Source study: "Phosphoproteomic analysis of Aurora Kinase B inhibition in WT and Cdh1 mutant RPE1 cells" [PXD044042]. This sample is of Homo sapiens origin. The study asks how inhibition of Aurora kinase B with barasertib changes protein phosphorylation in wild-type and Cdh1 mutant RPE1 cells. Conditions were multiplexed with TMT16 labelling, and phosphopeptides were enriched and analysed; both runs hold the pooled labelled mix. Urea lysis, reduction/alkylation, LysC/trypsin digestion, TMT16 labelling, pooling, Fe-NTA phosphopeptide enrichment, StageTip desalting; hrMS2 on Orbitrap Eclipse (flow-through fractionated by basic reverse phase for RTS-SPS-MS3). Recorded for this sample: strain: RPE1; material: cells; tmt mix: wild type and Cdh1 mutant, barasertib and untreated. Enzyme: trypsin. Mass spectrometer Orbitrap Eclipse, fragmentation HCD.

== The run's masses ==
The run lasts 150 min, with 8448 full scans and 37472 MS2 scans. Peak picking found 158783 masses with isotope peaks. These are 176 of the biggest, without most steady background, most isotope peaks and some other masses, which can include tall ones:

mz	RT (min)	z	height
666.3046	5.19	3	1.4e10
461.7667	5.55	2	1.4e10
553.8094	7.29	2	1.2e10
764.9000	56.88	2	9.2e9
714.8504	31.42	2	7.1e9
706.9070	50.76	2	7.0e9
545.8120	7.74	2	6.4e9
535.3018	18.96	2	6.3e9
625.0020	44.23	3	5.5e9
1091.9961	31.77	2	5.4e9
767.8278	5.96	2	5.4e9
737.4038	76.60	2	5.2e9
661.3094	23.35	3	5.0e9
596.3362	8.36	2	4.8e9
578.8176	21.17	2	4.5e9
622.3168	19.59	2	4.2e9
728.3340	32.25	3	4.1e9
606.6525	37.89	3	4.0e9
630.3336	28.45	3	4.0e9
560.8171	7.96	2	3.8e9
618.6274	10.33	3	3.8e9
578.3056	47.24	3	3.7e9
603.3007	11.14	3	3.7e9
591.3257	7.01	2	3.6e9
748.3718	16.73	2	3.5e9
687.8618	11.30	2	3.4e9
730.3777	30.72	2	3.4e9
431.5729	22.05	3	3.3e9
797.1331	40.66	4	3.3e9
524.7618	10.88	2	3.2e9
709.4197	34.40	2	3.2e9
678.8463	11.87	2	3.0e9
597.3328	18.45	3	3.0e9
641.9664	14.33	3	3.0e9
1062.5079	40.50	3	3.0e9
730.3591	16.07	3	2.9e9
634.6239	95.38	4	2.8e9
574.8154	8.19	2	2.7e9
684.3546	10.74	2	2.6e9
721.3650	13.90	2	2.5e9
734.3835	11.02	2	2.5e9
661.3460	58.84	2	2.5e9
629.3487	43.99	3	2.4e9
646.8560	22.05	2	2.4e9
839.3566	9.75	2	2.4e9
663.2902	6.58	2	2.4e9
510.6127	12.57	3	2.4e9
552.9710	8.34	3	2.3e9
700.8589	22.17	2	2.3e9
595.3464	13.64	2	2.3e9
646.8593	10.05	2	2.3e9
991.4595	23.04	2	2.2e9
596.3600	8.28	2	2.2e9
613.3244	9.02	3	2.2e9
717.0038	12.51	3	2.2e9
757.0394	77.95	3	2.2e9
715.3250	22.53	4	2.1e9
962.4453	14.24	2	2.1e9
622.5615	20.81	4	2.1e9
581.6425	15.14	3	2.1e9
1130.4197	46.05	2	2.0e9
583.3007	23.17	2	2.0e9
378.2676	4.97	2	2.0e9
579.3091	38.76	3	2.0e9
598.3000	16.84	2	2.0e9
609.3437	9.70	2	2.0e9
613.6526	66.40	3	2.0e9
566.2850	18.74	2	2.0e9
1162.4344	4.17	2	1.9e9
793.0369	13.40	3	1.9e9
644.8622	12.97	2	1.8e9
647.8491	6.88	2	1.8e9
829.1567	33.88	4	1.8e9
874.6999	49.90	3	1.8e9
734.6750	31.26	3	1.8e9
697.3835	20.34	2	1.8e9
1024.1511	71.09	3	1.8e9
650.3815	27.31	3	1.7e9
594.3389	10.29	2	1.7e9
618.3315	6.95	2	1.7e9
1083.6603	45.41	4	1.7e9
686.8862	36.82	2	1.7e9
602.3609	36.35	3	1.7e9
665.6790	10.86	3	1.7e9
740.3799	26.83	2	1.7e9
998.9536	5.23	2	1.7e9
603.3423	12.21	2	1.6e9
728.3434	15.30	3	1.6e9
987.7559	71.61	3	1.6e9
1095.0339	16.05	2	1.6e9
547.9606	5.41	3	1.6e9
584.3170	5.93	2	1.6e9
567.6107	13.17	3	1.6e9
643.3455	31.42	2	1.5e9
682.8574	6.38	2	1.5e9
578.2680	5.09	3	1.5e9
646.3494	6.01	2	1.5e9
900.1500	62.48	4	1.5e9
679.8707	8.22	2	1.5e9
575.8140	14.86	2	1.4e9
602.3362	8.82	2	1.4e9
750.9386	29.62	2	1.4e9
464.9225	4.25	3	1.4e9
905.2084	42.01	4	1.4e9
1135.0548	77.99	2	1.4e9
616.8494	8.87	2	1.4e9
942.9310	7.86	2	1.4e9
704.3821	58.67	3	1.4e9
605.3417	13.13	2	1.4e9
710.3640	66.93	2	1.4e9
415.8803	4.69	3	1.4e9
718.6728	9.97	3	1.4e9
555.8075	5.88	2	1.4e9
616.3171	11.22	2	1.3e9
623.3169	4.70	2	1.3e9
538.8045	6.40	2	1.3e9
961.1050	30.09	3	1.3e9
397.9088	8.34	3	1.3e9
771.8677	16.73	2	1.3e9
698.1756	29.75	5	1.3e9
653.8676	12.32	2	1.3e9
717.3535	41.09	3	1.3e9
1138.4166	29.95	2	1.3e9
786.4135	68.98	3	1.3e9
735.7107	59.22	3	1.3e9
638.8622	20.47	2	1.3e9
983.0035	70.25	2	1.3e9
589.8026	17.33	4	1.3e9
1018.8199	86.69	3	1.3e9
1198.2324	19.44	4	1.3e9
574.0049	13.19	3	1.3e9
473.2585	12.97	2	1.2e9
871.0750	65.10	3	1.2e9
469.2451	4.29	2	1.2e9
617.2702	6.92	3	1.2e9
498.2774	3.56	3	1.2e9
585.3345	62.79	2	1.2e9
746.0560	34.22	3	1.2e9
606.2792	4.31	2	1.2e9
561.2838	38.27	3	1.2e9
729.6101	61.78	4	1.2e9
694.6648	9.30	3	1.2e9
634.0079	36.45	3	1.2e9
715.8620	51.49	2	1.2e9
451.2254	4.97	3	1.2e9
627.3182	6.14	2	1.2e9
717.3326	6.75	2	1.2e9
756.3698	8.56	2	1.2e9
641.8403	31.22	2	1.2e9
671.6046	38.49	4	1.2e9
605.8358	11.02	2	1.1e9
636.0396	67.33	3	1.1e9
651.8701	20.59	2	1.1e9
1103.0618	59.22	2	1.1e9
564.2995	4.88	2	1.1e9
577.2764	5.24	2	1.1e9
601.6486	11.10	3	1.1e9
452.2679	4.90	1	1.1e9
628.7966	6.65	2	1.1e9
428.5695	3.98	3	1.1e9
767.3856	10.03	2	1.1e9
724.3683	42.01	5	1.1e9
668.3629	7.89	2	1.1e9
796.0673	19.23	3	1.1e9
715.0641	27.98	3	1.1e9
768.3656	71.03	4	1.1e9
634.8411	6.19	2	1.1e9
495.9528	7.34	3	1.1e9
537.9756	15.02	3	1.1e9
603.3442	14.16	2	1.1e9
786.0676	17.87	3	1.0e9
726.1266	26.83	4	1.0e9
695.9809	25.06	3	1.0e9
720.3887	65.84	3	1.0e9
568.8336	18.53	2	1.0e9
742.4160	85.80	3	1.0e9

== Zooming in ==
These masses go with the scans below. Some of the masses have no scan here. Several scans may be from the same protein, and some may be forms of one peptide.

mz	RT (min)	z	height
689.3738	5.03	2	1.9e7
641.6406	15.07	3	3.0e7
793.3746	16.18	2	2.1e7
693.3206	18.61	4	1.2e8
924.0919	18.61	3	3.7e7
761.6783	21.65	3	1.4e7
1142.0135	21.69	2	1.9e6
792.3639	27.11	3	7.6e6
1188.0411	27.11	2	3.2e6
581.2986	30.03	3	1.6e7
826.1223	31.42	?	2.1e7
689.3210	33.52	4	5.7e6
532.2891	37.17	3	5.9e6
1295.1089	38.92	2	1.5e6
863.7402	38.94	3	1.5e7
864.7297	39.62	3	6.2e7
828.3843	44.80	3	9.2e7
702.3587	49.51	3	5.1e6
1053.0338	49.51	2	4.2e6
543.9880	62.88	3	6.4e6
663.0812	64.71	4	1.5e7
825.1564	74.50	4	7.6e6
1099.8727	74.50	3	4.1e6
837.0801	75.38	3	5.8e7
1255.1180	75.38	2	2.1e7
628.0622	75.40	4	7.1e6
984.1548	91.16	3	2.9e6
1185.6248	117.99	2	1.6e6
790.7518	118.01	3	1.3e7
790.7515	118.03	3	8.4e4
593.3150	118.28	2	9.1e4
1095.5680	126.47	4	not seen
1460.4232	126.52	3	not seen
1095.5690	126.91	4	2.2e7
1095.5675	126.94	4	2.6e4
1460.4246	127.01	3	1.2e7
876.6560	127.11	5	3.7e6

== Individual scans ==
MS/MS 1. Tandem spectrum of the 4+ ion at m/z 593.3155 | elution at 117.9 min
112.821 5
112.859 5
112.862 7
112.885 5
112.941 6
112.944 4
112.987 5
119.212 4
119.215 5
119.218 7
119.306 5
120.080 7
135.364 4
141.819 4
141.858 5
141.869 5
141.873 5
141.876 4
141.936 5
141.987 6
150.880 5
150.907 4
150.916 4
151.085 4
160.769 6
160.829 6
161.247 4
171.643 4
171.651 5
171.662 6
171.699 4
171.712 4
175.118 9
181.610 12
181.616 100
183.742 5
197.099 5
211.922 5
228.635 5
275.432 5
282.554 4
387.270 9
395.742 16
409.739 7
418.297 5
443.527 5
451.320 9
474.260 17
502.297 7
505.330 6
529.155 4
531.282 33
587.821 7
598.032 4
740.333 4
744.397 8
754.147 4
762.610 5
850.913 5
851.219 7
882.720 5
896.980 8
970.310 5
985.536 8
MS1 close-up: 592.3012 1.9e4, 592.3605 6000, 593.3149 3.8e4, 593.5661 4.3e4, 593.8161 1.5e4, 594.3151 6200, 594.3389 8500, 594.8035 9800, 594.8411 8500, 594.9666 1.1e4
Likeliest peptide: (tmtpro)-LSFS(ph)PENILIQNQDIVR
P(correct): 0.90
Source protein: Little elongation complex subunit 1 (ICE1, Q9Y2F5)
Ion assignments:
y1	175.118
y3	387.270
y6	744.397
y8	985.536
y4	502.297
immonium F	120.080
b2	505.330
y14-H2O++	850.913
b1	418.297

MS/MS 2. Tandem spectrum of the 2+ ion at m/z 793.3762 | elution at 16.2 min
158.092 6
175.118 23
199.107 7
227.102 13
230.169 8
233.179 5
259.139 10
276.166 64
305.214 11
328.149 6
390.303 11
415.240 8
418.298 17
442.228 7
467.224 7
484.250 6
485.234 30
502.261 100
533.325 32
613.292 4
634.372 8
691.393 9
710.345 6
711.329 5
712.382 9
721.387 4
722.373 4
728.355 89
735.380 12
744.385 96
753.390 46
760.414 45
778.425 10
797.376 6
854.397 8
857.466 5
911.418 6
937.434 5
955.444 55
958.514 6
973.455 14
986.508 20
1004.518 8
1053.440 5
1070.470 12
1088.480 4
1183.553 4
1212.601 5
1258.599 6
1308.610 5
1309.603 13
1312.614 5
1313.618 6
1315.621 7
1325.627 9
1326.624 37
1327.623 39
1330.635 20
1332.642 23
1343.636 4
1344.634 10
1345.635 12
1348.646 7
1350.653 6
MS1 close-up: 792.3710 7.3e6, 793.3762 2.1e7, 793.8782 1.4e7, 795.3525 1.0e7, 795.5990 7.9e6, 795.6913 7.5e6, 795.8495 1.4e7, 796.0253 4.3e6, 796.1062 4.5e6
Likeliest peptide: (tmtpro)-LDTGS(ph)PEPETR
P(correct): 0.99
Source protein: Little elongation complex subunit 1 (ICE1, Q9Y2F5)
Ion assignments:
y4	502.261
p-H3PO4++	744.385
y6	728.355
y2	276.166
b6	955.444
b5-H3PO4	760.414
b2	533.325
y4-NH3	485.234
y1	175.118
b7-H3PO4	986.508
b1	418.298
int. PE	227.102
y10-H3PO4	1070.470
intact tag	305.214
a1	390.303
y2-NH3	259.139
b4	691.393
b3	634.372
y8-H3PO4	854.397
int. PE-CO	199.107
int. PET	328.149
y4-H2O	484.250
y7-H3PO4	797.376
y1-NH3	158.092
y6-H2O	710.345
b6-H2O	937.434
b6-H3PO4	857.466
y6-NH3	711.329
b9-H3PO4	1212.601
y5-H2O	613.292

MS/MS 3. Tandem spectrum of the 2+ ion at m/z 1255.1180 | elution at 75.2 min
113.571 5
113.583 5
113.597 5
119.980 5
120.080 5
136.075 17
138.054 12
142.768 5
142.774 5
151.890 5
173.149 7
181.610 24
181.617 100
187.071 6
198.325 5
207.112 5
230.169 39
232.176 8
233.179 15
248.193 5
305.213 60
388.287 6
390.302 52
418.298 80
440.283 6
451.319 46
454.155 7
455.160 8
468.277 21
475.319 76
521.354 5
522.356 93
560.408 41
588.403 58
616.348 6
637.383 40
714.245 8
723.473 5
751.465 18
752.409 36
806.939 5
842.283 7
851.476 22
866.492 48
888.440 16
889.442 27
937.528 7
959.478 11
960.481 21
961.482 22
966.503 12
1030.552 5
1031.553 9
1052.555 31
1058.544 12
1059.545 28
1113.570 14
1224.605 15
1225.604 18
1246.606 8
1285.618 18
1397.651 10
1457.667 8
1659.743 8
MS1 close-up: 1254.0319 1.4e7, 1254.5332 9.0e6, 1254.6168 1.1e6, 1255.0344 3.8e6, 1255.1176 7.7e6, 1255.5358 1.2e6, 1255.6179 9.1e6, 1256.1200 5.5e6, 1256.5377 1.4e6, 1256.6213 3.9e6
Likeliest peptide: (tmtpro)-LGIYDADGDGDFDVDDAK(tmtpro)
P(correct): 0.99
Source protein: Aspartyl/asparaginyl beta-hydroxylase (ASPH, Q12797)
Ion assignments:
y2	522.356
b1	418.298
b2	475.319
intact tag	305.213
b3	588.403
a1	390.302
b5	866.492
y1	451.319
a3	560.408
y3	637.383
y4	752.409
b7	1052.555
y5	851.476
b4	751.465
b9 isotope	1225.604
y9	1285.618
immonium Y	136.075
b9	1224.605
y7	1113.570
y6	966.503
y11	1457.667
p-NH3++	1246.606
b6	937.528
int. DA	187.071
immonium F	120.080
a4	723.473

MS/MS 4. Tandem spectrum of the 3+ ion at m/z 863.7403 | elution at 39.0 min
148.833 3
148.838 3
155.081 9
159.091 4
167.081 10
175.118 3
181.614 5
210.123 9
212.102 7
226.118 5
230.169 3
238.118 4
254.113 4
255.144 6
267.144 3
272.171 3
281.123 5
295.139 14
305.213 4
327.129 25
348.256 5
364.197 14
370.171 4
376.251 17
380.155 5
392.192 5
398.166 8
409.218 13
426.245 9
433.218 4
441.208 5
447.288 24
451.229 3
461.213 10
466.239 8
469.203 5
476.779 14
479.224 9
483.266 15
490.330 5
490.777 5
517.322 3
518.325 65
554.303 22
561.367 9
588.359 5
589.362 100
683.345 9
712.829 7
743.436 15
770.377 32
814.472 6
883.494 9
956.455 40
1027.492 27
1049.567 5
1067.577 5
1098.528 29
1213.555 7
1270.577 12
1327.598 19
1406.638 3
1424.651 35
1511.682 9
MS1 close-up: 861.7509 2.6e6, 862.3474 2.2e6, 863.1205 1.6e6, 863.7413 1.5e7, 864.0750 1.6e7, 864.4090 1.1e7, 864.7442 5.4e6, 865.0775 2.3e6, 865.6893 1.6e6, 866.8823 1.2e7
Likeliest peptide: (tmtpro)-AAAAPGAS(ph)PSPGGDAAWSEAGPGPR
P(correct): 0.98
Source protein: DNA mismatch repair protein Msh6 (MSH6, P52701)
Ion assignments:
b4	589.362
b3	518.325
y9	956.455
y15	1424.651
y8	770.377
y11	1098.528
y10	1027.492
int. PGGD	327.129
b2	447.288
y6	554.303
y14	1327.598
b1	376.251
y5	483.266
b6	743.436
y4-NH3	409.218
y13	1270.577
y16	1511.682
b8-H3PO4	883.494
int. PG	155.081
y4	426.245
a4	561.367
y7	683.345
y5-NH3	466.239
int. PGGDA	398.166
y12	1213.555
y15++	712.829
int. PGG	212.102
y2-NH3	255.144
b7	814.472
a3	490.330
b10-H3PO4	1067.577
int. APG	226.118
int. PGGDAA	469.203
a1	348.256
intact tag	305.213
immonium W	159.091
y2	272.171
y15-H2O	1406.638
y1	175.118

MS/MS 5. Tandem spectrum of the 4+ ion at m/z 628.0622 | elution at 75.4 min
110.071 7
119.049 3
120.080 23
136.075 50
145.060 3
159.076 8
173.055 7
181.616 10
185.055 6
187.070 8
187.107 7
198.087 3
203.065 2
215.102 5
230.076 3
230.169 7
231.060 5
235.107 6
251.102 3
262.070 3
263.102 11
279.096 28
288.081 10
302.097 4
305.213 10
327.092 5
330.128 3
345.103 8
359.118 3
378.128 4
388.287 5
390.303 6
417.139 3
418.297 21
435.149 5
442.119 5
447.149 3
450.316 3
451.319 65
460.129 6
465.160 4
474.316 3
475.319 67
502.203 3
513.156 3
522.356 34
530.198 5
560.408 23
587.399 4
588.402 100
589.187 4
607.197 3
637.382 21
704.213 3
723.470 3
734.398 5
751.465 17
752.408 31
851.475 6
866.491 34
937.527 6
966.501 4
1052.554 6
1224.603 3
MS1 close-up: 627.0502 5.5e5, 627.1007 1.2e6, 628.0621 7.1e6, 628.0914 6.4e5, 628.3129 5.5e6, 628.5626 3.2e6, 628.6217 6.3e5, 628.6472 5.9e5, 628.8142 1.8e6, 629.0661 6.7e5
Same neutral mass as scan 3, in a different charge state and at about the same time. Recurring here: scan 3's b7, b9, y1, y2, y3, y4, y5 and y6.
Likeliest peptide: (tmtpro)-LGIYDADGDGDFDVDDAK(tmtpro)
P(correct): 0.99
Source protein: Aspartyl/asparaginyl beta-hydroxylase (ASPH, Q12797)
Ion assignments:
b3	588.402
b2	475.319
y1	451.319
immonium Y	136.075
b5	866.491
y2	522.356
y4	752.408
int. YD	279.096
a3	560.408
immonium F	120.080
y3	637.382
b1	418.297
b4	751.465
int. DF	263.102
int. DGD	288.081
intact tag	305.213
int. DA-CO	159.076
int. DGDG	345.103
int. DA	187.070
int. DV-CO	187.107
int. DG	173.055
b6	937.527
int. DF-CO	235.107
b7	1052.554
a1	390.303
y5	851.475
int. DD	231.060
y4-H2O	734.398
int. DV	215.102
int. DGDF	435.149
int. DAD	302.097
y6	966.501
int. DFD	378.128
int. YDAD	465.160
int. DVD	330.128
int. DG-CO	145.060
b9	1224.603
a4	723.470
int. YD-CO	251.102
int. DADG	359.118
int. GDG	230.076
int. DD-CO	203.065

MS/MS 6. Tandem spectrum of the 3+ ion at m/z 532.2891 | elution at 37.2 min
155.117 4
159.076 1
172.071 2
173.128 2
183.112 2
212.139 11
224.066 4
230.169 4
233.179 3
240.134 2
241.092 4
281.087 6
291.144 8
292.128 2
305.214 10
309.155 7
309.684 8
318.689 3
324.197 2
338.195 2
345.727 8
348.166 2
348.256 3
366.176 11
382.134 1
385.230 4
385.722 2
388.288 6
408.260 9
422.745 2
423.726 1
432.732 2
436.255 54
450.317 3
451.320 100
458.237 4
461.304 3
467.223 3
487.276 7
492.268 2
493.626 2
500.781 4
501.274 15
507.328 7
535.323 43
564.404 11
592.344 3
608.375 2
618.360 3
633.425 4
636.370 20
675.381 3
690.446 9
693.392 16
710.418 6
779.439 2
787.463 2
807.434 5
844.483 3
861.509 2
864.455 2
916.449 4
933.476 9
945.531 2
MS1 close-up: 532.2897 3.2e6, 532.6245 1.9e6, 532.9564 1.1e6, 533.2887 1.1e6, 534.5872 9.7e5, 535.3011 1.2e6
Likeliest peptide: (tmtpro)-MVTGNGS(ph)LK(tmtpro)
P(correct): 0.99
Source protein: DNA mismatch repair protein Msh6 (MSH6, P52701)
Ion assignments:
y1	451.320
b1	436.255
b2	535.323
b3	636.370
b4	693.392
y2	564.404
intact tag	305.214
a1	408.260
b7-H3PO4	933.476
y4-H3PO4	690.446
y4-H3PO4++	345.727
a2	507.328
int. S(ph)L	281.087
b5	807.434
y3-H3PO4	633.425
b3-H2O	618.360
b4-H2O	675.381
a5	779.439
int. GN	172.071
b6	864.455
a3	608.375
y6-H3PO4	861.509
int. TG	159.076

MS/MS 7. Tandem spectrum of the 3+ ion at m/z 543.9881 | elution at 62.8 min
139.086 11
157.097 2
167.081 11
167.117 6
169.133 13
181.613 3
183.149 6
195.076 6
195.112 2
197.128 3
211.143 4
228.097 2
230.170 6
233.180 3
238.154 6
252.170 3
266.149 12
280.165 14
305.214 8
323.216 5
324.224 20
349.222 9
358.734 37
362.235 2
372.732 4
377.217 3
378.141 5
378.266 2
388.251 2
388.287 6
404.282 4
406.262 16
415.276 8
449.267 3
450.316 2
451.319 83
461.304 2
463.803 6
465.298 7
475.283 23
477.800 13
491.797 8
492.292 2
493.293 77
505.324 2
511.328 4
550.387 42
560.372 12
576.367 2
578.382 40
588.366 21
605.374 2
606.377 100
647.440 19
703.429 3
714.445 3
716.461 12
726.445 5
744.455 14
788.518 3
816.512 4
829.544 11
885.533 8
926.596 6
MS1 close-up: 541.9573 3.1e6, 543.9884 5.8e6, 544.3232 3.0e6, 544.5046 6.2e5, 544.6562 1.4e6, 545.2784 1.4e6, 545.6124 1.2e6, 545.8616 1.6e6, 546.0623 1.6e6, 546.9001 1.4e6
Likeliest peptide: (tmtpro)-TSLPLS(ph)PVK(tmtpro)
P(correct): 0.99
Source protein: Ankyrin repeat and LEM domain-containing protein 2 (ANKLE2, Q86XL3)
Ion assignments:
b3	606.377
y1	451.319
b2	493.293
y2	550.387
a3	578.382
y4-H3PO4++	358.734
b2-H2O	475.283
b3-H2O	588.366
y3++	324.224
y3	647.440
b1	406.262
int. PV-CO	169.133
y4-H3PO4	716.461
y5-H3PO4	829.544
intact tag	305.214
b6-H3PO4	885.533
y5-H3PO4++	415.276
a2	465.298
y6-H3PO4	926.596
int. LP-CO	183.149
y6-H3PO4++	463.803
int. PLS(ph)	378.141
int. LP	211.143
b5	816.512
p-H3PO4+++	511.328
int. PV	197.128
b4	703.429
a5	788.518
a1	378.266

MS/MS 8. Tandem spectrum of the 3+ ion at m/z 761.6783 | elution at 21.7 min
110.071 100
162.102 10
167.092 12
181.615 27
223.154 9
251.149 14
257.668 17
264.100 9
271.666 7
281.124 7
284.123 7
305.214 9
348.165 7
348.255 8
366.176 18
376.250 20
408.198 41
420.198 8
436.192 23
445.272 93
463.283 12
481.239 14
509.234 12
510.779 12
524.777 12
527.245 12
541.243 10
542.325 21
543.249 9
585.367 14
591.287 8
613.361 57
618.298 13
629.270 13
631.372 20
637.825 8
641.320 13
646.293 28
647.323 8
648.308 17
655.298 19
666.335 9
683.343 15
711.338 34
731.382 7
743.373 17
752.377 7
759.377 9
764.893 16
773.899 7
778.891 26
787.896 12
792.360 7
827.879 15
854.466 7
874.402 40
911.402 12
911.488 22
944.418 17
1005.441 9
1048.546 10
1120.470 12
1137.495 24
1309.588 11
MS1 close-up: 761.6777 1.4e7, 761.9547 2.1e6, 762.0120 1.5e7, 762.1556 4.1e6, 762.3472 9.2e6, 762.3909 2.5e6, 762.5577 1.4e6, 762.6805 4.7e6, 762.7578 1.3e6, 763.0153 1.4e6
Likeliest peptide: (tmtpro)-AS(ph)PAPGSGHPEGPGAHLDMN
P(correct): 0.99
Source protein: Mitochondrial import receptor subunit TOM70 (TOMM70, O94826)
Ion assignments:
immonium H	110.071
b2-H3PO4	445.272
b4-H3PO4	613.361
b4	711.338
b15-H3PO4++	778.891
y11	1137.495
int. PGSGH	436.192
b8-H3PO4	911.488
b3-H3PO4	542.325
b1	376.250
int. HLD	366.176
b14-H3PO4++	743.373
a4	683.343
b15++	827.879
int. HL	251.149
y5	629.270
int. PEGPGA	509.234
b9-H3PO4++	524.777
y9	911.402
y11-NH3	1120.470
b9-H3PO4	1048.546
intact tag	305.214
b12-H3PO4++	666.335
int. HL-CO	223.154
b2	543.249
y2	264.100
b11-H3PO4++	637.825
int. PGAHLD	591.287
a1	348.255
b7-H3PO4	854.466
b14++	792.360
int. PEG	284.123

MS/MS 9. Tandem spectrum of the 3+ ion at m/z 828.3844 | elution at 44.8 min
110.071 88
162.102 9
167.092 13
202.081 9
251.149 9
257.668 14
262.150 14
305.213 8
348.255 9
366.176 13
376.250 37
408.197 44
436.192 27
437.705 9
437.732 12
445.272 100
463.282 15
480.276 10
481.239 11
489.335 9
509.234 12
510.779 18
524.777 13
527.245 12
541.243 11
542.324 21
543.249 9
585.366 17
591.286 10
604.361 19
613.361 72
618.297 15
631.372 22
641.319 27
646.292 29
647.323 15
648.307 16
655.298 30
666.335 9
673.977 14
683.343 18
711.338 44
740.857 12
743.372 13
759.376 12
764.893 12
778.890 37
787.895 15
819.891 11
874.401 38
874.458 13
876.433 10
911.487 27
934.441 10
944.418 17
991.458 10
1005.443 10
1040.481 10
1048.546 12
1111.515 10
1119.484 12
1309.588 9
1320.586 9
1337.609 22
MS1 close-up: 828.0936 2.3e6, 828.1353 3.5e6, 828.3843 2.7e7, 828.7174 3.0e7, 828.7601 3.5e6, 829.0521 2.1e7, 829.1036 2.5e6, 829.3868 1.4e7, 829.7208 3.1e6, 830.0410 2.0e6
Against scan 8, the neutral mass is about 200.12 Da heavier. The peaks in common include that scan's b1, b2 and b4. Moved by the same mass: scan 8's y9 to 1111.515 (y11 here), y11 to 1337.609 (y13 here).
Likeliest peptide: (tmtpro)-AS(ph)PAPGSGHPEGPGAHLDMNSL
P(correct): 0.90
Source protein: Mitochondrial import receptor subunit TOM70 (TOMM70, O94826)
Ion assignments:
b2-H3PO4	445.272
immonium H	110.071
b4-H3PO4	613.361
b4	711.338
b15-H3PO4++	778.890
b1	376.250
int. PGSGH	436.192
b8-H3PO4	911.487
y13	1337.609
b3-H3PO4	542.324
a4	683.343
int. HLD	366.176
b9-H3PO4++	524.777
b14-H3PO4++	743.372
int. PEGPGA	509.234
b9-H3PO4	1048.546
y11	1111.515
b8-H2O	991.458
int. PGAHLD	591.286
a1	348.255
b12-H3PO4++	666.335
int. HL	251.149
y13-NH3	1320.586
int. NS	202.081
b2	543.249
intact tag	305.213

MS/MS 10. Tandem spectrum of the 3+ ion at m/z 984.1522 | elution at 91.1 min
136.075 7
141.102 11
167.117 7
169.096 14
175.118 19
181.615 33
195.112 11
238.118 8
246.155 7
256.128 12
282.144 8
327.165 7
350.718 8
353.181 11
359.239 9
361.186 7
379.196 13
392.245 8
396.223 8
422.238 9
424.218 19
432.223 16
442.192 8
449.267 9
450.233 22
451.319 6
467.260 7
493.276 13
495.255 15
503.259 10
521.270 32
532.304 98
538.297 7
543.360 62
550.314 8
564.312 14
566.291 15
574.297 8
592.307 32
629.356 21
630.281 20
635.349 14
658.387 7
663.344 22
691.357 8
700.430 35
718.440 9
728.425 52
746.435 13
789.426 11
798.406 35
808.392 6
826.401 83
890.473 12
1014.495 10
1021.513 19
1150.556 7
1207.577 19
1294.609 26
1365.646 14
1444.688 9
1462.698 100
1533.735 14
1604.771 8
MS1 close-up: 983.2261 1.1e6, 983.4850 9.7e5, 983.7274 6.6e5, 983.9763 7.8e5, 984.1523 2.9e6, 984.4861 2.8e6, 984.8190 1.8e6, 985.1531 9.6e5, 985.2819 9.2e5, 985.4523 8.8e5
Likeliest peptide: (tmtpro)-SGT(ph)PVPPPSAAAAPASGEMTMDALLAR
P(correct): 0.99
Source protein: Ankyrin repeat and LEM domain-containing protein 2 (ANKLE2, Q86XL3)
Ion assignments:
y14	1462.698
b3-H3PO4	532.304
b5	826.401
y5	543.360
b5-H3PO4	728.425
a5	798.406
int. PPPSAA	521.270
y12	1294.609
int. PPPSA	450.233
b4-H3PO4	629.356
b3	630.281
y11	1207.577
y9	1021.513
y1	175.118
int. PPSAA	424.218
int. PPSAAA	495.255
y13	1365.646
y15	1533.735
int. AP	169.096
int. PPPS	379.196
y8	890.473
int. PSA	256.128
y7	789.426
int. PP	195.112
int. PPSA	353.181
int. AP-CO	141.102
y21++	1014.495
y3	359.239
b2	449.267
y14-H2O	1444.688
y16	1604.771
int. PSA-H2O	238.118
int. PPS	282.144
int. PASGE	442.192
b1	392.245
int. PP-CO	167.117
y6	658.387
int. PSAA	327.165
y2	246.155
y10	1150.556
b5-H2O	808.392

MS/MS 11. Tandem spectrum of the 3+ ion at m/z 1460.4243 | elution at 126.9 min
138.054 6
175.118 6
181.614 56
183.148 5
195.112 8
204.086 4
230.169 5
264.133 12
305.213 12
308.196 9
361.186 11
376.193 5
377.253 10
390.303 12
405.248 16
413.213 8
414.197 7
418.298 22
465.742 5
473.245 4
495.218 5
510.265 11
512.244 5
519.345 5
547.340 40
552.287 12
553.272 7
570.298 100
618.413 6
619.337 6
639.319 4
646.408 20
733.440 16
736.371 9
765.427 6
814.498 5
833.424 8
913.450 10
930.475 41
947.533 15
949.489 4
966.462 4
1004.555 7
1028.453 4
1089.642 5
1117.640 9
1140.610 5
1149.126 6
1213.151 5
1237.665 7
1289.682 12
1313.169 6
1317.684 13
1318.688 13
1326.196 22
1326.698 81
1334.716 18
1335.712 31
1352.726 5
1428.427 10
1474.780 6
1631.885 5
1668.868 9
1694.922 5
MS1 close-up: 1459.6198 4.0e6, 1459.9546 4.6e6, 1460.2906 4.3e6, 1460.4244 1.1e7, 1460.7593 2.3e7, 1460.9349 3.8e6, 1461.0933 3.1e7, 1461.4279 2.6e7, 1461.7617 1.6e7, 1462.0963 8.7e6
Likeliest peptide: (tmtpro)-LEVSVDGLTLSPDPEERPGAEGAPLLPPPLPPPS(ph)PPGSGR
P(correct): 0.99
Source protein: Golgi resident protein GCP60 (ACBD3, Q9H3P7)
Ion assignments:
y6	570.298
y10-H3PO4	930.475
b2	547.340
b1	418.298
y27-H3PO4++	1326.196
b3	646.408
y14-H3PO4	1334.716
int. LPPP	405.248
b4	733.440
b6	947.533
intact tag	305.213
y6-H2O	552.287
a1	390.303
y8-H3PO4	736.371
int. LPP	308.196
b8	1117.640
int. PP	195.112
y9-H3PO4	833.424
y6-NH3	553.272
y13-H3PO4	1237.665
b7	1004.555
a3	618.413
y1	175.118
y13-H3PO4++	619.337
y25-H3PO4++	1213.151
a8	1089.642
y12-H3PO4	1140.610
a2	519.345
y10-H3PO4++	465.742
int. PEER	512.244
y4	376.193
b5-H2O	814.498
y5	473.245
y10	1028.453
y7-H3PO4	639.319

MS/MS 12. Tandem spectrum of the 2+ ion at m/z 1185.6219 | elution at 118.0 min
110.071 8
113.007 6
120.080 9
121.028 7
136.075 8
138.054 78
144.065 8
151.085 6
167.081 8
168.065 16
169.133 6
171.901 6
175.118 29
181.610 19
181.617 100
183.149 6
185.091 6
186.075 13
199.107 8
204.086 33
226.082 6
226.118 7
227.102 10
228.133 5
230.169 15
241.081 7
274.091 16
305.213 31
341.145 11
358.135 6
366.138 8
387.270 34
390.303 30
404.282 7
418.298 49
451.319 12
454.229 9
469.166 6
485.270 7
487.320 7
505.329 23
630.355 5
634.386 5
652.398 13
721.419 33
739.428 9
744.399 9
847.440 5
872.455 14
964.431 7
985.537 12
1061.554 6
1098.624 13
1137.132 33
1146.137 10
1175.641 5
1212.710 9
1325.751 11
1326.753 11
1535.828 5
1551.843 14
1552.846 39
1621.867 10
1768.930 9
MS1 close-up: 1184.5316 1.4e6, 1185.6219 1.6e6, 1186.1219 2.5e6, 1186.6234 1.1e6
The same neutral mass as scan 1, at another charge and at about the same time. Recurring here: scan 1's b1, b2, y1, y3, y6 and y8.
Likeliest peptide: (tmtpro)-LSFS(ph)PENILIQNQDIVR
P(correct): 0.99
Source protein: Little elongation complex subunit 1 (ICE1, Q9Y2F5)
Ion assignments:
b1	418.298
y3	387.270
b4-H3PO4	721.419
intact tag	305.213
a1	390.303
y1	175.118
b2	505.329
y7	872.455
y13	1551.843
y9	1098.624
b3	652.398
y8	985.537
y11 isotope	1326.753
int. PEN	341.145
y11	1325.751
immonium F	120.080
y6	744.399
int. PENI	454.229
b2-H2O	487.320
y4-NH3	485.270
b7-H3PO4	1061.554
int. NQD	358.135
b3-H2O	634.386
y5	630.355

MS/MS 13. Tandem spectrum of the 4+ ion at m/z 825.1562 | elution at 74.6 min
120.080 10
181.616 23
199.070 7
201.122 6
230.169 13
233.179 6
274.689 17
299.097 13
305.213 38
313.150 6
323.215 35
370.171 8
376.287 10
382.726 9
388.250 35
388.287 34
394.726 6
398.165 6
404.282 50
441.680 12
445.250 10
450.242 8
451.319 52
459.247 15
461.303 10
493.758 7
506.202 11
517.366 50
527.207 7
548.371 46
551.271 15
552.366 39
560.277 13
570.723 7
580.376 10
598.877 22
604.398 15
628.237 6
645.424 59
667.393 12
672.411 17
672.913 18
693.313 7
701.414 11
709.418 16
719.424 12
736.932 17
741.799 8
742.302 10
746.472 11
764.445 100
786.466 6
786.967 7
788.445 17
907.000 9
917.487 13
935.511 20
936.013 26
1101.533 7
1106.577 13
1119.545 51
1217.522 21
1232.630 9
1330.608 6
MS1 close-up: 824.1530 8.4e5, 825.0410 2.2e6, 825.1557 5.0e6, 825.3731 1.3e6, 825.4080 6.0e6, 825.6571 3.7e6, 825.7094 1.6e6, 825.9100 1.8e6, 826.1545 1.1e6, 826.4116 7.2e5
Likeliest peptide: (tmtpro)-VISDS(ph)ESDIGGS(ph)DVEFK(tmtpro)PDTK(tmtpro)
P(correct): 0.99
Source protein: DNA mismatch repair protein Msh6 (MSH6, P52701)
Ion assignments:
y4	764.445
y1	451.319
b8-H3PO4	1119.545
b1	404.282
b2	517.366
y2	552.366
intact tag	305.213
y12-H3PO4++ isotope	936.013
y5++	598.877
b8	1217.522
y12-H3PO4++	935.511
y6++ isotope	672.913
y7++	736.932
y6++	672.411
b5-H3PO4	788.445
int. EFK(tmtpro)	709.418
b3	604.398
b6-H3PO4	917.487
b4	719.424
y3	667.393
b4-H2O	701.414
a1	376.287
int. FK(tmtpro)	580.376
immonium F	120.080
b9-H3PO4	1232.630
y11-H3PO4++	907.000
y4++	382.726
y8++ isotope	786.967
int. IS	201.122
b9	1330.608
y8++	786.466

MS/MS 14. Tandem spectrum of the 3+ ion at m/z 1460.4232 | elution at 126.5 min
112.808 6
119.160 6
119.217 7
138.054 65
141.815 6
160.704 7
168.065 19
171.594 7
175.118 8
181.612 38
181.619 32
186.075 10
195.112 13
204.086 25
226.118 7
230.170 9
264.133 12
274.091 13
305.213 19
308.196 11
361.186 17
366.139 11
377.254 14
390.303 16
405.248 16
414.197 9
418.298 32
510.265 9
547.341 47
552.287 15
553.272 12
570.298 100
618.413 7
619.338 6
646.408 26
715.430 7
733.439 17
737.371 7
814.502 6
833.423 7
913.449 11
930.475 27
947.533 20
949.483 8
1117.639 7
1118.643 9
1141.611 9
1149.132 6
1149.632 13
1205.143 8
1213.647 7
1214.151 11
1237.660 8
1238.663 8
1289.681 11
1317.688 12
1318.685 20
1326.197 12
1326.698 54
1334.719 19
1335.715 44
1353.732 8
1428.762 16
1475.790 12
The same precursor as scan 11 and at about the same time. The peaks in common include scan 11's b1, b2, b3, b4, b6, b8, y1 and y6.
Likeliest peptide: (tmtpro)-LEVSVDGLTLSPDPEERPGAEGAPLLPPPLPPPS(ph)PPGSGR
P(correct): 0.90
Source protein: Golgi resident protein GCP60 (ACBD3, Q9H3P7)
Ion assignments:
y6	570.298
b2	547.341
b1	418.298
y10-H3PO4	930.475
b3	646.408
b6	947.533
y14-H3PO4	1334.719
intact tag	305.213
b4	733.439
int. LPPP	405.248
a1	390.303
y6-H2O	552.287
y6-NH3	553.272
y27-H3PO4++	1326.197
int. LPP	308.196
b8 isotope	1118.643
y1	175.118
y13-H3PO4 isotope	1238.663
y13-H3PO4	1237.660
b4-H2O	715.430
int. PGA	226.118
y9-H3PO4	833.423
b8	1117.639
a3	618.413
y13-H3PO4++	619.338
b5-H2O	814.502

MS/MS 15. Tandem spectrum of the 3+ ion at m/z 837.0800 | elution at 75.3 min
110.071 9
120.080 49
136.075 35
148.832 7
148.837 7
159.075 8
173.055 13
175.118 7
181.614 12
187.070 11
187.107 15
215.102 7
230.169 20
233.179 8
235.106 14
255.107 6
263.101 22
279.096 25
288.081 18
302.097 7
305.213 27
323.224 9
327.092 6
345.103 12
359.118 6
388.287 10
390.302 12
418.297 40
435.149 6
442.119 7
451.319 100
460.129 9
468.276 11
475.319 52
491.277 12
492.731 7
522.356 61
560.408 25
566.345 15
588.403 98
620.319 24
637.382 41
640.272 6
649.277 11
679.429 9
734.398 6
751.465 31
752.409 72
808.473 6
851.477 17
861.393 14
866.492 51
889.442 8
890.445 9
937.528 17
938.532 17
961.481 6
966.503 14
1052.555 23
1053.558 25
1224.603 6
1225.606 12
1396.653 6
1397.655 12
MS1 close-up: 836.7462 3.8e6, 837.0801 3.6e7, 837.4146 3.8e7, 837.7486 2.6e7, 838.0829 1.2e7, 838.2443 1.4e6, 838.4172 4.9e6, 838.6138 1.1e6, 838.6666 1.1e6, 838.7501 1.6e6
The same neutral mass as scan 5, in a different charge state and at about the same time. The peaks in common include that scan's b7, b9, y1, y2, y3, y4, y5 and y6.
Likeliest peptide: (tmtpro)-LGIYDADGDGDFDVDDAK(tmtpro)
P(correct): 0.99
Source protein: Aspartyl/asparaginyl beta-hydroxylase (ASPH, Q12797)
Ion assignments:
y1	451.319
b3	588.403
y4	752.409
y2	522.356
b2	475.319
b5	866.492
immonium F	120.080
y3	637.382
b1	418.297
immonium Y	136.075
b4	751.465
intact tag	305.213
int. YD	279.096
b7 isotope	1053.558
a3	560.408
b7	1052.555
int. DF	263.101
int. DGD	288.081
y5	851.477
b6 isotope	938.532
b6	937.528
int. DV-CO	187.107
y6	966.503
int. DF-CO	235.106
int. DG	173.055
int. DGDG	345.103
a1	390.302
int. DA	187.070
int. DA-CO	159.075
int. DV	215.102
int. DAD	302.097
b11	1396.653
b9	1224.603
int. DGDF	435.149
y4-H2O	734.398
int. DADG	359.118

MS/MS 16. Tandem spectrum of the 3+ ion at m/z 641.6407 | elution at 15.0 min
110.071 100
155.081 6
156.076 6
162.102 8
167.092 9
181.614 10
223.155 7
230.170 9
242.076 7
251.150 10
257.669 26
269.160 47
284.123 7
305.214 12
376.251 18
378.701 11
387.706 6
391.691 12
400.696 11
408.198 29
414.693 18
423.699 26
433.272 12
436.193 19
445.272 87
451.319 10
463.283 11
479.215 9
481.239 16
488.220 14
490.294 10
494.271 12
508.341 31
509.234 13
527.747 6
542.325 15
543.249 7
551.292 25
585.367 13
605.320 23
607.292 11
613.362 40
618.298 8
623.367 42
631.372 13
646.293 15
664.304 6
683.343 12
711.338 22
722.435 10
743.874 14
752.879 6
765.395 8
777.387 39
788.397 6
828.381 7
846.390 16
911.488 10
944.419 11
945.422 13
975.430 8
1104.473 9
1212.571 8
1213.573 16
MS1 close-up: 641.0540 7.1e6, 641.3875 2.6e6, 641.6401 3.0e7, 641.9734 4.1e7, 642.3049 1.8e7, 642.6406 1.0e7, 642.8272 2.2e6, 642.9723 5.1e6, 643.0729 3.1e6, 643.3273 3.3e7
Against scan 8, the neutral mass is about 360.11 Da lighter. The peaks in common include that scan's b1, b2 and b4. Shifted by that mass: that scan's y5 to 269.160 (y2 here), y9 to 551.292 (y6 here), y11 to 777.387 (y8 here).
Likeliest peptide: (tmtpro)-AS(ph)PAPGSGHPEGPGAHL
P(correct): 0.99
Source protein: Mitochondrial import receptor subunit TOM70 (TOMM70, O94826)
Ion assignments:
immonium H	110.071
b2-H3PO4	445.272
y2	269.160
b4-H3PO4	613.362
y8	777.387
y6	551.292
b4	711.338
int. PGSGH	436.193
b1	376.251
b3-H3PO4	542.325
int. PEGPGA	509.234
a4	683.343
y5	494.271
intact tag	305.214
y2-H2O	251.150
b8-H3PO4	911.488
y13	1212.571
int. PEG	284.123
b2	543.249
int. PG	155.081

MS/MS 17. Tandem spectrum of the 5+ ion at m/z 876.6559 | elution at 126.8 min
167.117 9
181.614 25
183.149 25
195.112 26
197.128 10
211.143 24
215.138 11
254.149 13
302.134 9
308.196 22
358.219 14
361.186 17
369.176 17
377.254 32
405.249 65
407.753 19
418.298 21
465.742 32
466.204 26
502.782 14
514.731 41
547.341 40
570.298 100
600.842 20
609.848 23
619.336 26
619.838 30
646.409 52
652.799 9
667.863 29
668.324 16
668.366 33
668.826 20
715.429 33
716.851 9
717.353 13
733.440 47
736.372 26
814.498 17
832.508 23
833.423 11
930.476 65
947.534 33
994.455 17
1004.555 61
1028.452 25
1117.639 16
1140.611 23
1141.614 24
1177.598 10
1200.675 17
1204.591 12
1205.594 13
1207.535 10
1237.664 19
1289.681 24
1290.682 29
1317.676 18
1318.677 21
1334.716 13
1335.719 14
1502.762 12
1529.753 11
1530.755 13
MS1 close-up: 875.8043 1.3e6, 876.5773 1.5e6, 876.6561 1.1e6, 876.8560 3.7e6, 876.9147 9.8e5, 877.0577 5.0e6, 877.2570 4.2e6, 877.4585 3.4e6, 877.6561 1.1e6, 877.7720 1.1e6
The same neutral mass as scan 14, in a different charge state and at about the same time. Shared peaks include that scan's b1, b2, b3, b4, b6, b8 and y6.
Likeliest peptide: (tmtpro)-LEVSVDGLTLSPDPEERPGAEGAPLLPPPLPPPS(ph)PPGSGR
P(correct): 0.90
Source protein: Golgi resident protein GCP60 (ACBD3, Q9H3P7)
Ion assignments:
y6	570.298
y10-H3PO4	930.476
int. LPPP	405.249
b7	1004.555
b3	646.409
b4	733.440
y10++	514.731
b2	547.341
b6	947.534
y14-H3PO4++ isotope	668.366
b4-H2O	715.429
y10-H3PO4++	465.742
y13-H3PO4++ isotope	619.838
y14-H3PO4++	667.863
y9++	466.204
int. PP	195.112
y13-H3PO4++	619.336
y8-H3PO4	736.372
int. PL-CO	183.149
y10	1028.452
int. PL	211.143
y12-H3PO4 isotope	1141.614
b5	832.508
y12-H3PO4	1140.611
int. LPP	308.196
b1	418.298
y13++ isotope	668.826
y13-H3PO4	1237.664
b5-H2O	814.498
b9-H2O	1200.675
b8	1117.639
y13++	668.324
y14-H3PO4 isotope	1335.719
y14++ isotope	717.353
y14-H3PO4	1334.716
int. LT	215.138
y9-H3PO4	833.423
int. LT-H2O	197.128
int. PP-CO	167.117
y14++	716.851
int. SVD	302.134

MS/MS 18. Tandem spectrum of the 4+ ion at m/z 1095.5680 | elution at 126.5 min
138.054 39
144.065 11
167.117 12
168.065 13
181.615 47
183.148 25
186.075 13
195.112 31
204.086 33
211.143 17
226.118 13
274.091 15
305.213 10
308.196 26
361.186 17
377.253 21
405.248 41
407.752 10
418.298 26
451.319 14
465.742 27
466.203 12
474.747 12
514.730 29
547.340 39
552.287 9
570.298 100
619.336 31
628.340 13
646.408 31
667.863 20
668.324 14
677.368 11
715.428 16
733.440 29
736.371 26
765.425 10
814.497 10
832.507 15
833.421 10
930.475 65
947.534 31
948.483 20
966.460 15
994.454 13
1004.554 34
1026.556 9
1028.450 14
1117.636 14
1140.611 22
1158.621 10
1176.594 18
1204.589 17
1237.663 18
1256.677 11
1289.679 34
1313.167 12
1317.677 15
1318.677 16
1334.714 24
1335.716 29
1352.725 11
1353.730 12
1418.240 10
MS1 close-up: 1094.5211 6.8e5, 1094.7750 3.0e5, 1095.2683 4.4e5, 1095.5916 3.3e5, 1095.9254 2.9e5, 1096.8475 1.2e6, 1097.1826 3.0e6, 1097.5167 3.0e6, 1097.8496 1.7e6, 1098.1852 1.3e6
The same neutral mass as scan 17, in a different charge state and at about the same time. Shared peaks include that scan's b6, b7, b8, y6, y9++, y10, y10++ and y13++.
Likeliest peptide: (tmtpro)-LEVSVDGLTLSPDPEERPGAEGAPLLPPPLPPPS(ph)PPGSGR
P(correct): 0.90
Source protein: Golgi resident protein GCP60 (ACBD3, Q9H3P7)
Ion assignments:
y6	570.298
y10-H3PO4	930.475
int. LPPP	405.248
b2	547.340
b7	1004.554
int. PP	195.112
b6	947.534
y13-H3PO4++	619.336
b3	646.408
b4	733.440
y10++	514.730
y14-H3PO4 isotope	1335.716
y10-H3PO4++	465.742
int. LPP	308.196
b1	418.298
y8-H3PO4	736.371
int. PL-CO	183.148
y14-H3PO4	1334.714
y12-H3PO4	1140.611
y14-H3PO4++	667.863
y13-H3PO4	1237.663
int. PL	211.143
b4-H2O	715.428
b5	832.507
y10	1028.450
y13++	668.324
b8	1117.636
int. PGA	226.118
y9++	466.203
int. PP-CO	167.117
y9-H3PO4	833.421
b5-H2O	814.497
intact tag	305.213
y6-H2O	552.287

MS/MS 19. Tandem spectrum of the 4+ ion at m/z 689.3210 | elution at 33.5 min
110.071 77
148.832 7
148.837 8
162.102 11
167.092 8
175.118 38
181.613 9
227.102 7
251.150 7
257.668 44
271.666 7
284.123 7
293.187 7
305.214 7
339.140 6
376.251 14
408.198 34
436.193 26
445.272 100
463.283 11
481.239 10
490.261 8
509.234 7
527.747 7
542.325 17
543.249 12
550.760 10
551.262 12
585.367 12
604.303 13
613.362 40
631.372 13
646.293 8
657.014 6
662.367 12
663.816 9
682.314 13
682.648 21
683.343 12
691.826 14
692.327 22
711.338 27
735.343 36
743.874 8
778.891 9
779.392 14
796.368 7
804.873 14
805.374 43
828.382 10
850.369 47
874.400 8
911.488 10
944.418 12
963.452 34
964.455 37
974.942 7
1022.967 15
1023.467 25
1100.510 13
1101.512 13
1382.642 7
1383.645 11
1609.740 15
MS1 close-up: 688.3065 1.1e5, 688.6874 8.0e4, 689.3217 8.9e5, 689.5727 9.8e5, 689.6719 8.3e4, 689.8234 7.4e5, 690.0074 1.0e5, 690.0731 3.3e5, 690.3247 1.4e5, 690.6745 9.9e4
Relative to scan 9, this peptide measures about 271.12 Da heavier. The peaks in common include that scan's b1, b2 and b4. Shifted by that mass: scan 9's y11 to 1382.642 (y13 here).
Likeliest peptide: (tmtpro)-AS(ph)PAPGSGHPEGPGAHLDMNSLDR
P(correct): 0.99
Source protein: Mitochondrial import receptor subunit TOM70 (TOMM70, O94826)
Ion assignments:
b2-H3PO4	445.272
immonium H	110.071
y7	850.369
b4-H3PO4	613.362
y1	175.118
y8 isotope	964.455
y6	735.343
y8	963.452
b4	711.338
int. PGSGH	436.193
y13++ isotope	692.327
b3-H3PO4	542.325
y15++	804.873
b1	376.251
b15-H3PO4++ isotope	779.392
y13++	691.826
y9 isotope	1101.512
y9	1100.510
y5	604.303
b2	543.249
a4	683.343
y9++ isotope	551.262
y13 isotope	1383.645
b8-H3PO4	911.488
y9++	550.760
b15-H3PO4++	778.891
y4	490.261
int. PEGPGA	509.234
intact tag	305.214
int. HL	251.150
y13	1382.642
int. PEG	284.123
int. PE	227.102
int. GSGH	339.140

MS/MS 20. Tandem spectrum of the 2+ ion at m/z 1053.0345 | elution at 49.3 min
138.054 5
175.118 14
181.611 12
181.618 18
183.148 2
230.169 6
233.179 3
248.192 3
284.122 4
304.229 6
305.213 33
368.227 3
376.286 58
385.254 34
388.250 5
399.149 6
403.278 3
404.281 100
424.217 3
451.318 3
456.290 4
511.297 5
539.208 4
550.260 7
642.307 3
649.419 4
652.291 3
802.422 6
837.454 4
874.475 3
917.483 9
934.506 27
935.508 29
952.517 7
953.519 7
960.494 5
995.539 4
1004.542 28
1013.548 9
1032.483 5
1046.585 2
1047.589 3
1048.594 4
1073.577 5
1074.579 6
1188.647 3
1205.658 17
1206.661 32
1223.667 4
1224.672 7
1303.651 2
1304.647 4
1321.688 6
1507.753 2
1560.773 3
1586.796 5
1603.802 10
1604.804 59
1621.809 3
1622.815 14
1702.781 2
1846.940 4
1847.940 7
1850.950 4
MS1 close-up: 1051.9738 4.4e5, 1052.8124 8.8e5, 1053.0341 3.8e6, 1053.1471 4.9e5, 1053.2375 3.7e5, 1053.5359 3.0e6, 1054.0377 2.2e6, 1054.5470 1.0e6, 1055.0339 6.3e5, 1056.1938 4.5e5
Likeliest peptide: (tmtpro)-VPGEDGTLPPTQGS(ph)PLR
P(correct): 0.98
Source protein: Little elongation complex subunit 1 (ICE1, Q9Y2F5)
Ion assignments:
b1	404.281
a1	376.286
y3	385.254
intact tag	305.213
y9-H3PO4 isotope	935.508
y9-H3PO4	934.506
y12-H3PO4	1205.658
b14-H3PO4	1622.815
y1	175.118
y16-H3PO4	1603.802
int. PGED	399.149
b8 isotope	1074.579
b5	802.422
y5-H3PO4	511.297
b8	1073.577
y9	1032.483
b7	960.494
int. PGE	284.122
y8-H3PO4	837.454
int. PPTQ	424.217
y3-NH3	368.227
y10-H3PO4	1047.589
b14-H2O	1702.781

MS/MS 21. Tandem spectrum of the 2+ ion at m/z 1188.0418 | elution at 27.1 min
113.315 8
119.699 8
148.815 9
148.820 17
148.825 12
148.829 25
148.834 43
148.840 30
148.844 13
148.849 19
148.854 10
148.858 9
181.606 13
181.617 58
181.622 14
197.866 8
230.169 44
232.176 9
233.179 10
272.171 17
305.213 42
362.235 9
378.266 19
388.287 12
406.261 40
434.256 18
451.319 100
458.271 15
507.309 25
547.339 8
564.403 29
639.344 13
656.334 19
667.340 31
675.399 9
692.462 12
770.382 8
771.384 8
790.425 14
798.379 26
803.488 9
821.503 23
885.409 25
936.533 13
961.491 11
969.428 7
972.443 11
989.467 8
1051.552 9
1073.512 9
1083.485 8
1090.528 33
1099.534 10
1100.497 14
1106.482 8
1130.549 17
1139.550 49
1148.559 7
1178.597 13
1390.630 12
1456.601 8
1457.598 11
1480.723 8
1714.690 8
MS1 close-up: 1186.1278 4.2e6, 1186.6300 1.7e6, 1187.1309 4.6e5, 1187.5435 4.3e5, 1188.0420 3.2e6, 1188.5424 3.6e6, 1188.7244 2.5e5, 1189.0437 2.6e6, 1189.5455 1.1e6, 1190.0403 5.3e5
Likeliest peptide: (tmtpro)-TTC(cam)MSSQGS(ph)DDEQIK(tmtpro)
P(correct): 0.99
Source protein: Septin-10 (SEPTIN10, Q9P0V9)
Ion assignments:
y1	451.319
intact tag	305.213
b1	406.261
b3	667.340
y2	564.403
b4	798.379
b2	507.309
b5	885.409
y4	821.503
a1	378.266
b7	1100.497
a3	639.344
y5	936.533
y3	692.462
b6	972.443
b11-H3PO4 isotope	1457.598
y6	1051.552
y4-H2O	803.488
b11-H3PO4	1456.601
a4 isotope	771.384
a4	770.382

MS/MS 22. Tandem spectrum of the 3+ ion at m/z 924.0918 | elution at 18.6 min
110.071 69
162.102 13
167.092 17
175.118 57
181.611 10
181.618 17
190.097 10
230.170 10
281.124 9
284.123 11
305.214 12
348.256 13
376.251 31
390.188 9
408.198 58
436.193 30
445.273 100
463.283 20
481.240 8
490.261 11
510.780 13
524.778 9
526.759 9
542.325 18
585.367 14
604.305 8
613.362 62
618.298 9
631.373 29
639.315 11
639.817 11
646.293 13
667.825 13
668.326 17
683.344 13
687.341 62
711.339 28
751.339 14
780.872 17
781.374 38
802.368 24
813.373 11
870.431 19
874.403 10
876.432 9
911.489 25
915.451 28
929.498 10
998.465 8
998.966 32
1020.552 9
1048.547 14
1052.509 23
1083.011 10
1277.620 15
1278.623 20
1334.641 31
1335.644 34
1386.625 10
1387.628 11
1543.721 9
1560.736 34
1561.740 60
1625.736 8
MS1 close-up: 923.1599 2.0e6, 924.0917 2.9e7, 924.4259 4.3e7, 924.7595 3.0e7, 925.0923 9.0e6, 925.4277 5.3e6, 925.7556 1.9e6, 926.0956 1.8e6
Relative to scan 19, this peptide measures about 16.00 Da heavier. Recurring here: that scan's b1, b4, y1, y4 and y5. Shifted by that mass: scan 19's y6 to 751.339.
Likeliest peptide: (tmtpro)-AS(ph)PAPGSGHPEGPGAHLDM(ox)NSLDR
P(correct): 0.85
Source protein: Mitochondrial import receptor subunit TOM70 (TOMM70, O94826)
Ion assignments:
b2-H3PO4	445.273
immonium H	110.071
b4-H3PO4	613.362
y6-CH4SO	687.341
y15-CH4SO isotope	1561.740
y1	175.118
y13-CH4SO isotope	1335.644
y15-CH4SO	1560.736
b1	376.251
y13-CH4SO	1334.641
int. PGSGH	436.193
b4	711.339
y8-CH4SO	915.451
b8-H3PO4	911.489
y7-CH4SO	802.368
y9-CH4SO	1052.509
y12-CH4SO isotope	1278.623
b3-H3PO4	542.325
y12-CH4SO	1277.620
b9-H3PO4	1048.547
y6	751.339
a1	348.256
a4	683.344
intact tag	305.214
y4	490.261
int. PEG	284.123
b9-H3PO4++	524.778
y5	604.305

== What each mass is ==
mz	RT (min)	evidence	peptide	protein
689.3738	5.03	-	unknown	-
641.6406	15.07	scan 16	(tmtpro)-AS(ph)PAPGSGHPEGPGAHL	TOMM70
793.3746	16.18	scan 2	(tmtpro)-LDTGS(ph)PEPETR	ICE1
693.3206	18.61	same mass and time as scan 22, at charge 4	(tmtpro)-AS(ph)PAPGSGHPEGPGAHLDM(ox)NSLDR	TOMM70
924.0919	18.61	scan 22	(tmtpro)-AS(ph)PAPGSGHPEGPGAHLDM(ox)NSLDR	TOMM70
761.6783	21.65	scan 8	(tmtpro)-AS(ph)PAPGSGHPEGPGAHLDMN	TOMM70
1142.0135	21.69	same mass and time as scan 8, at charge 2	(tmtpro)-AS(ph)PAPGSGHPEGPGAHLDMN	TOMM70
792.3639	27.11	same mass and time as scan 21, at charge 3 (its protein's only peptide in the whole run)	(tmtpro)-TTC(cam)MSSQGS(ph)DDEQIK(tmtpro)	SEPTIN10 (rests on one peptide)
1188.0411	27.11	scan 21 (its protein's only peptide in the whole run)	(tmtpro)-TTC(cam)MSSQGS(ph)DDEQIK(tmtpro)	SEPTIN10 (rests on one peptide)
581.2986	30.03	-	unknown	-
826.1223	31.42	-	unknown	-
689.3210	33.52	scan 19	(tmtpro)-AS(ph)PAPGSGHPEGPGAHLDMNSLDR	TOMM70
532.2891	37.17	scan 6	(tmtpro)-MVTGNGS(ph)LK(tmtpro)	MSH6
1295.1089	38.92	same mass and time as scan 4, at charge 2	(tmtpro)-AAAAPGAS(ph)PSPGGDAAWSEAGPGPR	MSH6
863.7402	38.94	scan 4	(tmtpro)-AAAAPGAS(ph)PSPGGDAAWSEAGPGPR	MSH6
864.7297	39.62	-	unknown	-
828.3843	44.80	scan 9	(tmtpro)-AS(ph)PAPGSGHPEGPGAHLDMNSL	TOMM70
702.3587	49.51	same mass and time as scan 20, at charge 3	(tmtpro)-VPGEDGTLPPTQGS(ph)PLR	ICE1
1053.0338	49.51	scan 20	(tmtpro)-VPGEDGTLPPTQGS(ph)PLR	ICE1
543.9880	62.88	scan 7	(tmtpro)-TSLPLS(ph)PVK(tmtpro)	ANKLE2
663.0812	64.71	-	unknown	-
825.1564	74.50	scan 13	(tmtpro)-VISDS(ph)ESDIGGS(ph)DVEFK(tmtpro)PDTK(tmtpro)	MSH6
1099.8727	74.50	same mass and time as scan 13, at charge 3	(tmtpro)-VISDS(ph)ESDIGGS(ph)DVEFK(tmtpro)PDTK(tmtpro)	MSH6
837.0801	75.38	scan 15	(tmtpro)-LGIYDADGDGDFDVDDAK(tmtpro)	ASPH
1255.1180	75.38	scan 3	(tmtpro)-LGIYDADGDGDFDVDDAK(tmtpro)	ASPH
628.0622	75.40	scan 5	(tmtpro)-LGIYDADGDGDFDVDDAK(tmtpro)	ASPH
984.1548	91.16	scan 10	(tmtpro)-SGT(ph)PVPPPSAAAAPASGEMTMDALLAR	ANKLE2
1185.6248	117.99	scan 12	(tmtpro)-LSFS(ph)PENILIQNQDIVR	ICE1
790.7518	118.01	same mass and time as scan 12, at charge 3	(tmtpro)-LSFS(ph)PENILIQNQDIVR	ICE1
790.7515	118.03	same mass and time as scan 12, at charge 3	(tmtpro)-LSFS(ph)PENILIQNQDIVR	ICE1
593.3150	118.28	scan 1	(tmtpro)-LSFS(ph)PENILIQNQDIVR	ICE1
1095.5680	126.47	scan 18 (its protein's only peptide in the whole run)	(tmtpro)-LEVSVDGLTLSPDPEERPGAEGAPLLPPPLPPPS(ph)PPGSGR	ACBD3 (rests on one peptide)
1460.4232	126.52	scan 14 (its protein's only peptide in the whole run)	(tmtpro)-LEVSVDGLTLSPDPEERPGAEGAPLLPPPLPPPS(ph)PPGSGR	ACBD3 (rests on one peptide)
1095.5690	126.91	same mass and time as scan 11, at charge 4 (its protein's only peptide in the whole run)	(tmtpro)-LEVSVDGLTLSPDPEERPGAEGAPLLPPPLPPPS(ph)PPGSGR	ACBD3 (rests on one peptide)
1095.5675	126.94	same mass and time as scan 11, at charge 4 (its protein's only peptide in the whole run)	(tmtpro)-LEVSVDGLTLSPDPEERPGAEGAPLLPPPLPPPS(ph)PPGSGR	ACBD3 (rests on one peptide)
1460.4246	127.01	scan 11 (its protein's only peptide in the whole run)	(tmtpro)-LEVSVDGLTLSPDPEERPGAEGAPLLPPPLPPPS(ph)PPGSGR	ACBD3 (rests on one peptide)
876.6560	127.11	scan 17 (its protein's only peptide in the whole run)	(tmtpro)-LEVSVDGLTLSPDPEERPGAEGAPLLPPPLPPPS(ph)PPGSGR	ACBD3 (rests on one peptide)

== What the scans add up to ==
- Scans 1, 2, 12 and 20: 3 peptides of Little elongation complex subunit 1 (ICE1, Q9Y2F5). These scans cover residues 242-258, 957-973 and 1850-1860 of its 2266 residues.
- Scans 4, 6 and 13: 3 peptides of DNA mismatch repair protein Msh6 (MSH6, P52701). These scans cover residues 34-58, 250-270 and 303-311 of its 1360 residues.
- Scans 7 and 10: 2 peptides of Ankyrin repeat and LEM domain-containing protein 2 (ANKLE2, Q86XL3). These scans cover residues 45-71 and 263-271 of its 938 residues.
- Scans 8, 9, 16, 19 and 22: 4 peptides of Mitochondrial import receptor subunit TOM70 (TOMM70, O94826). These scans cover residues 90-113 of its 608 residues.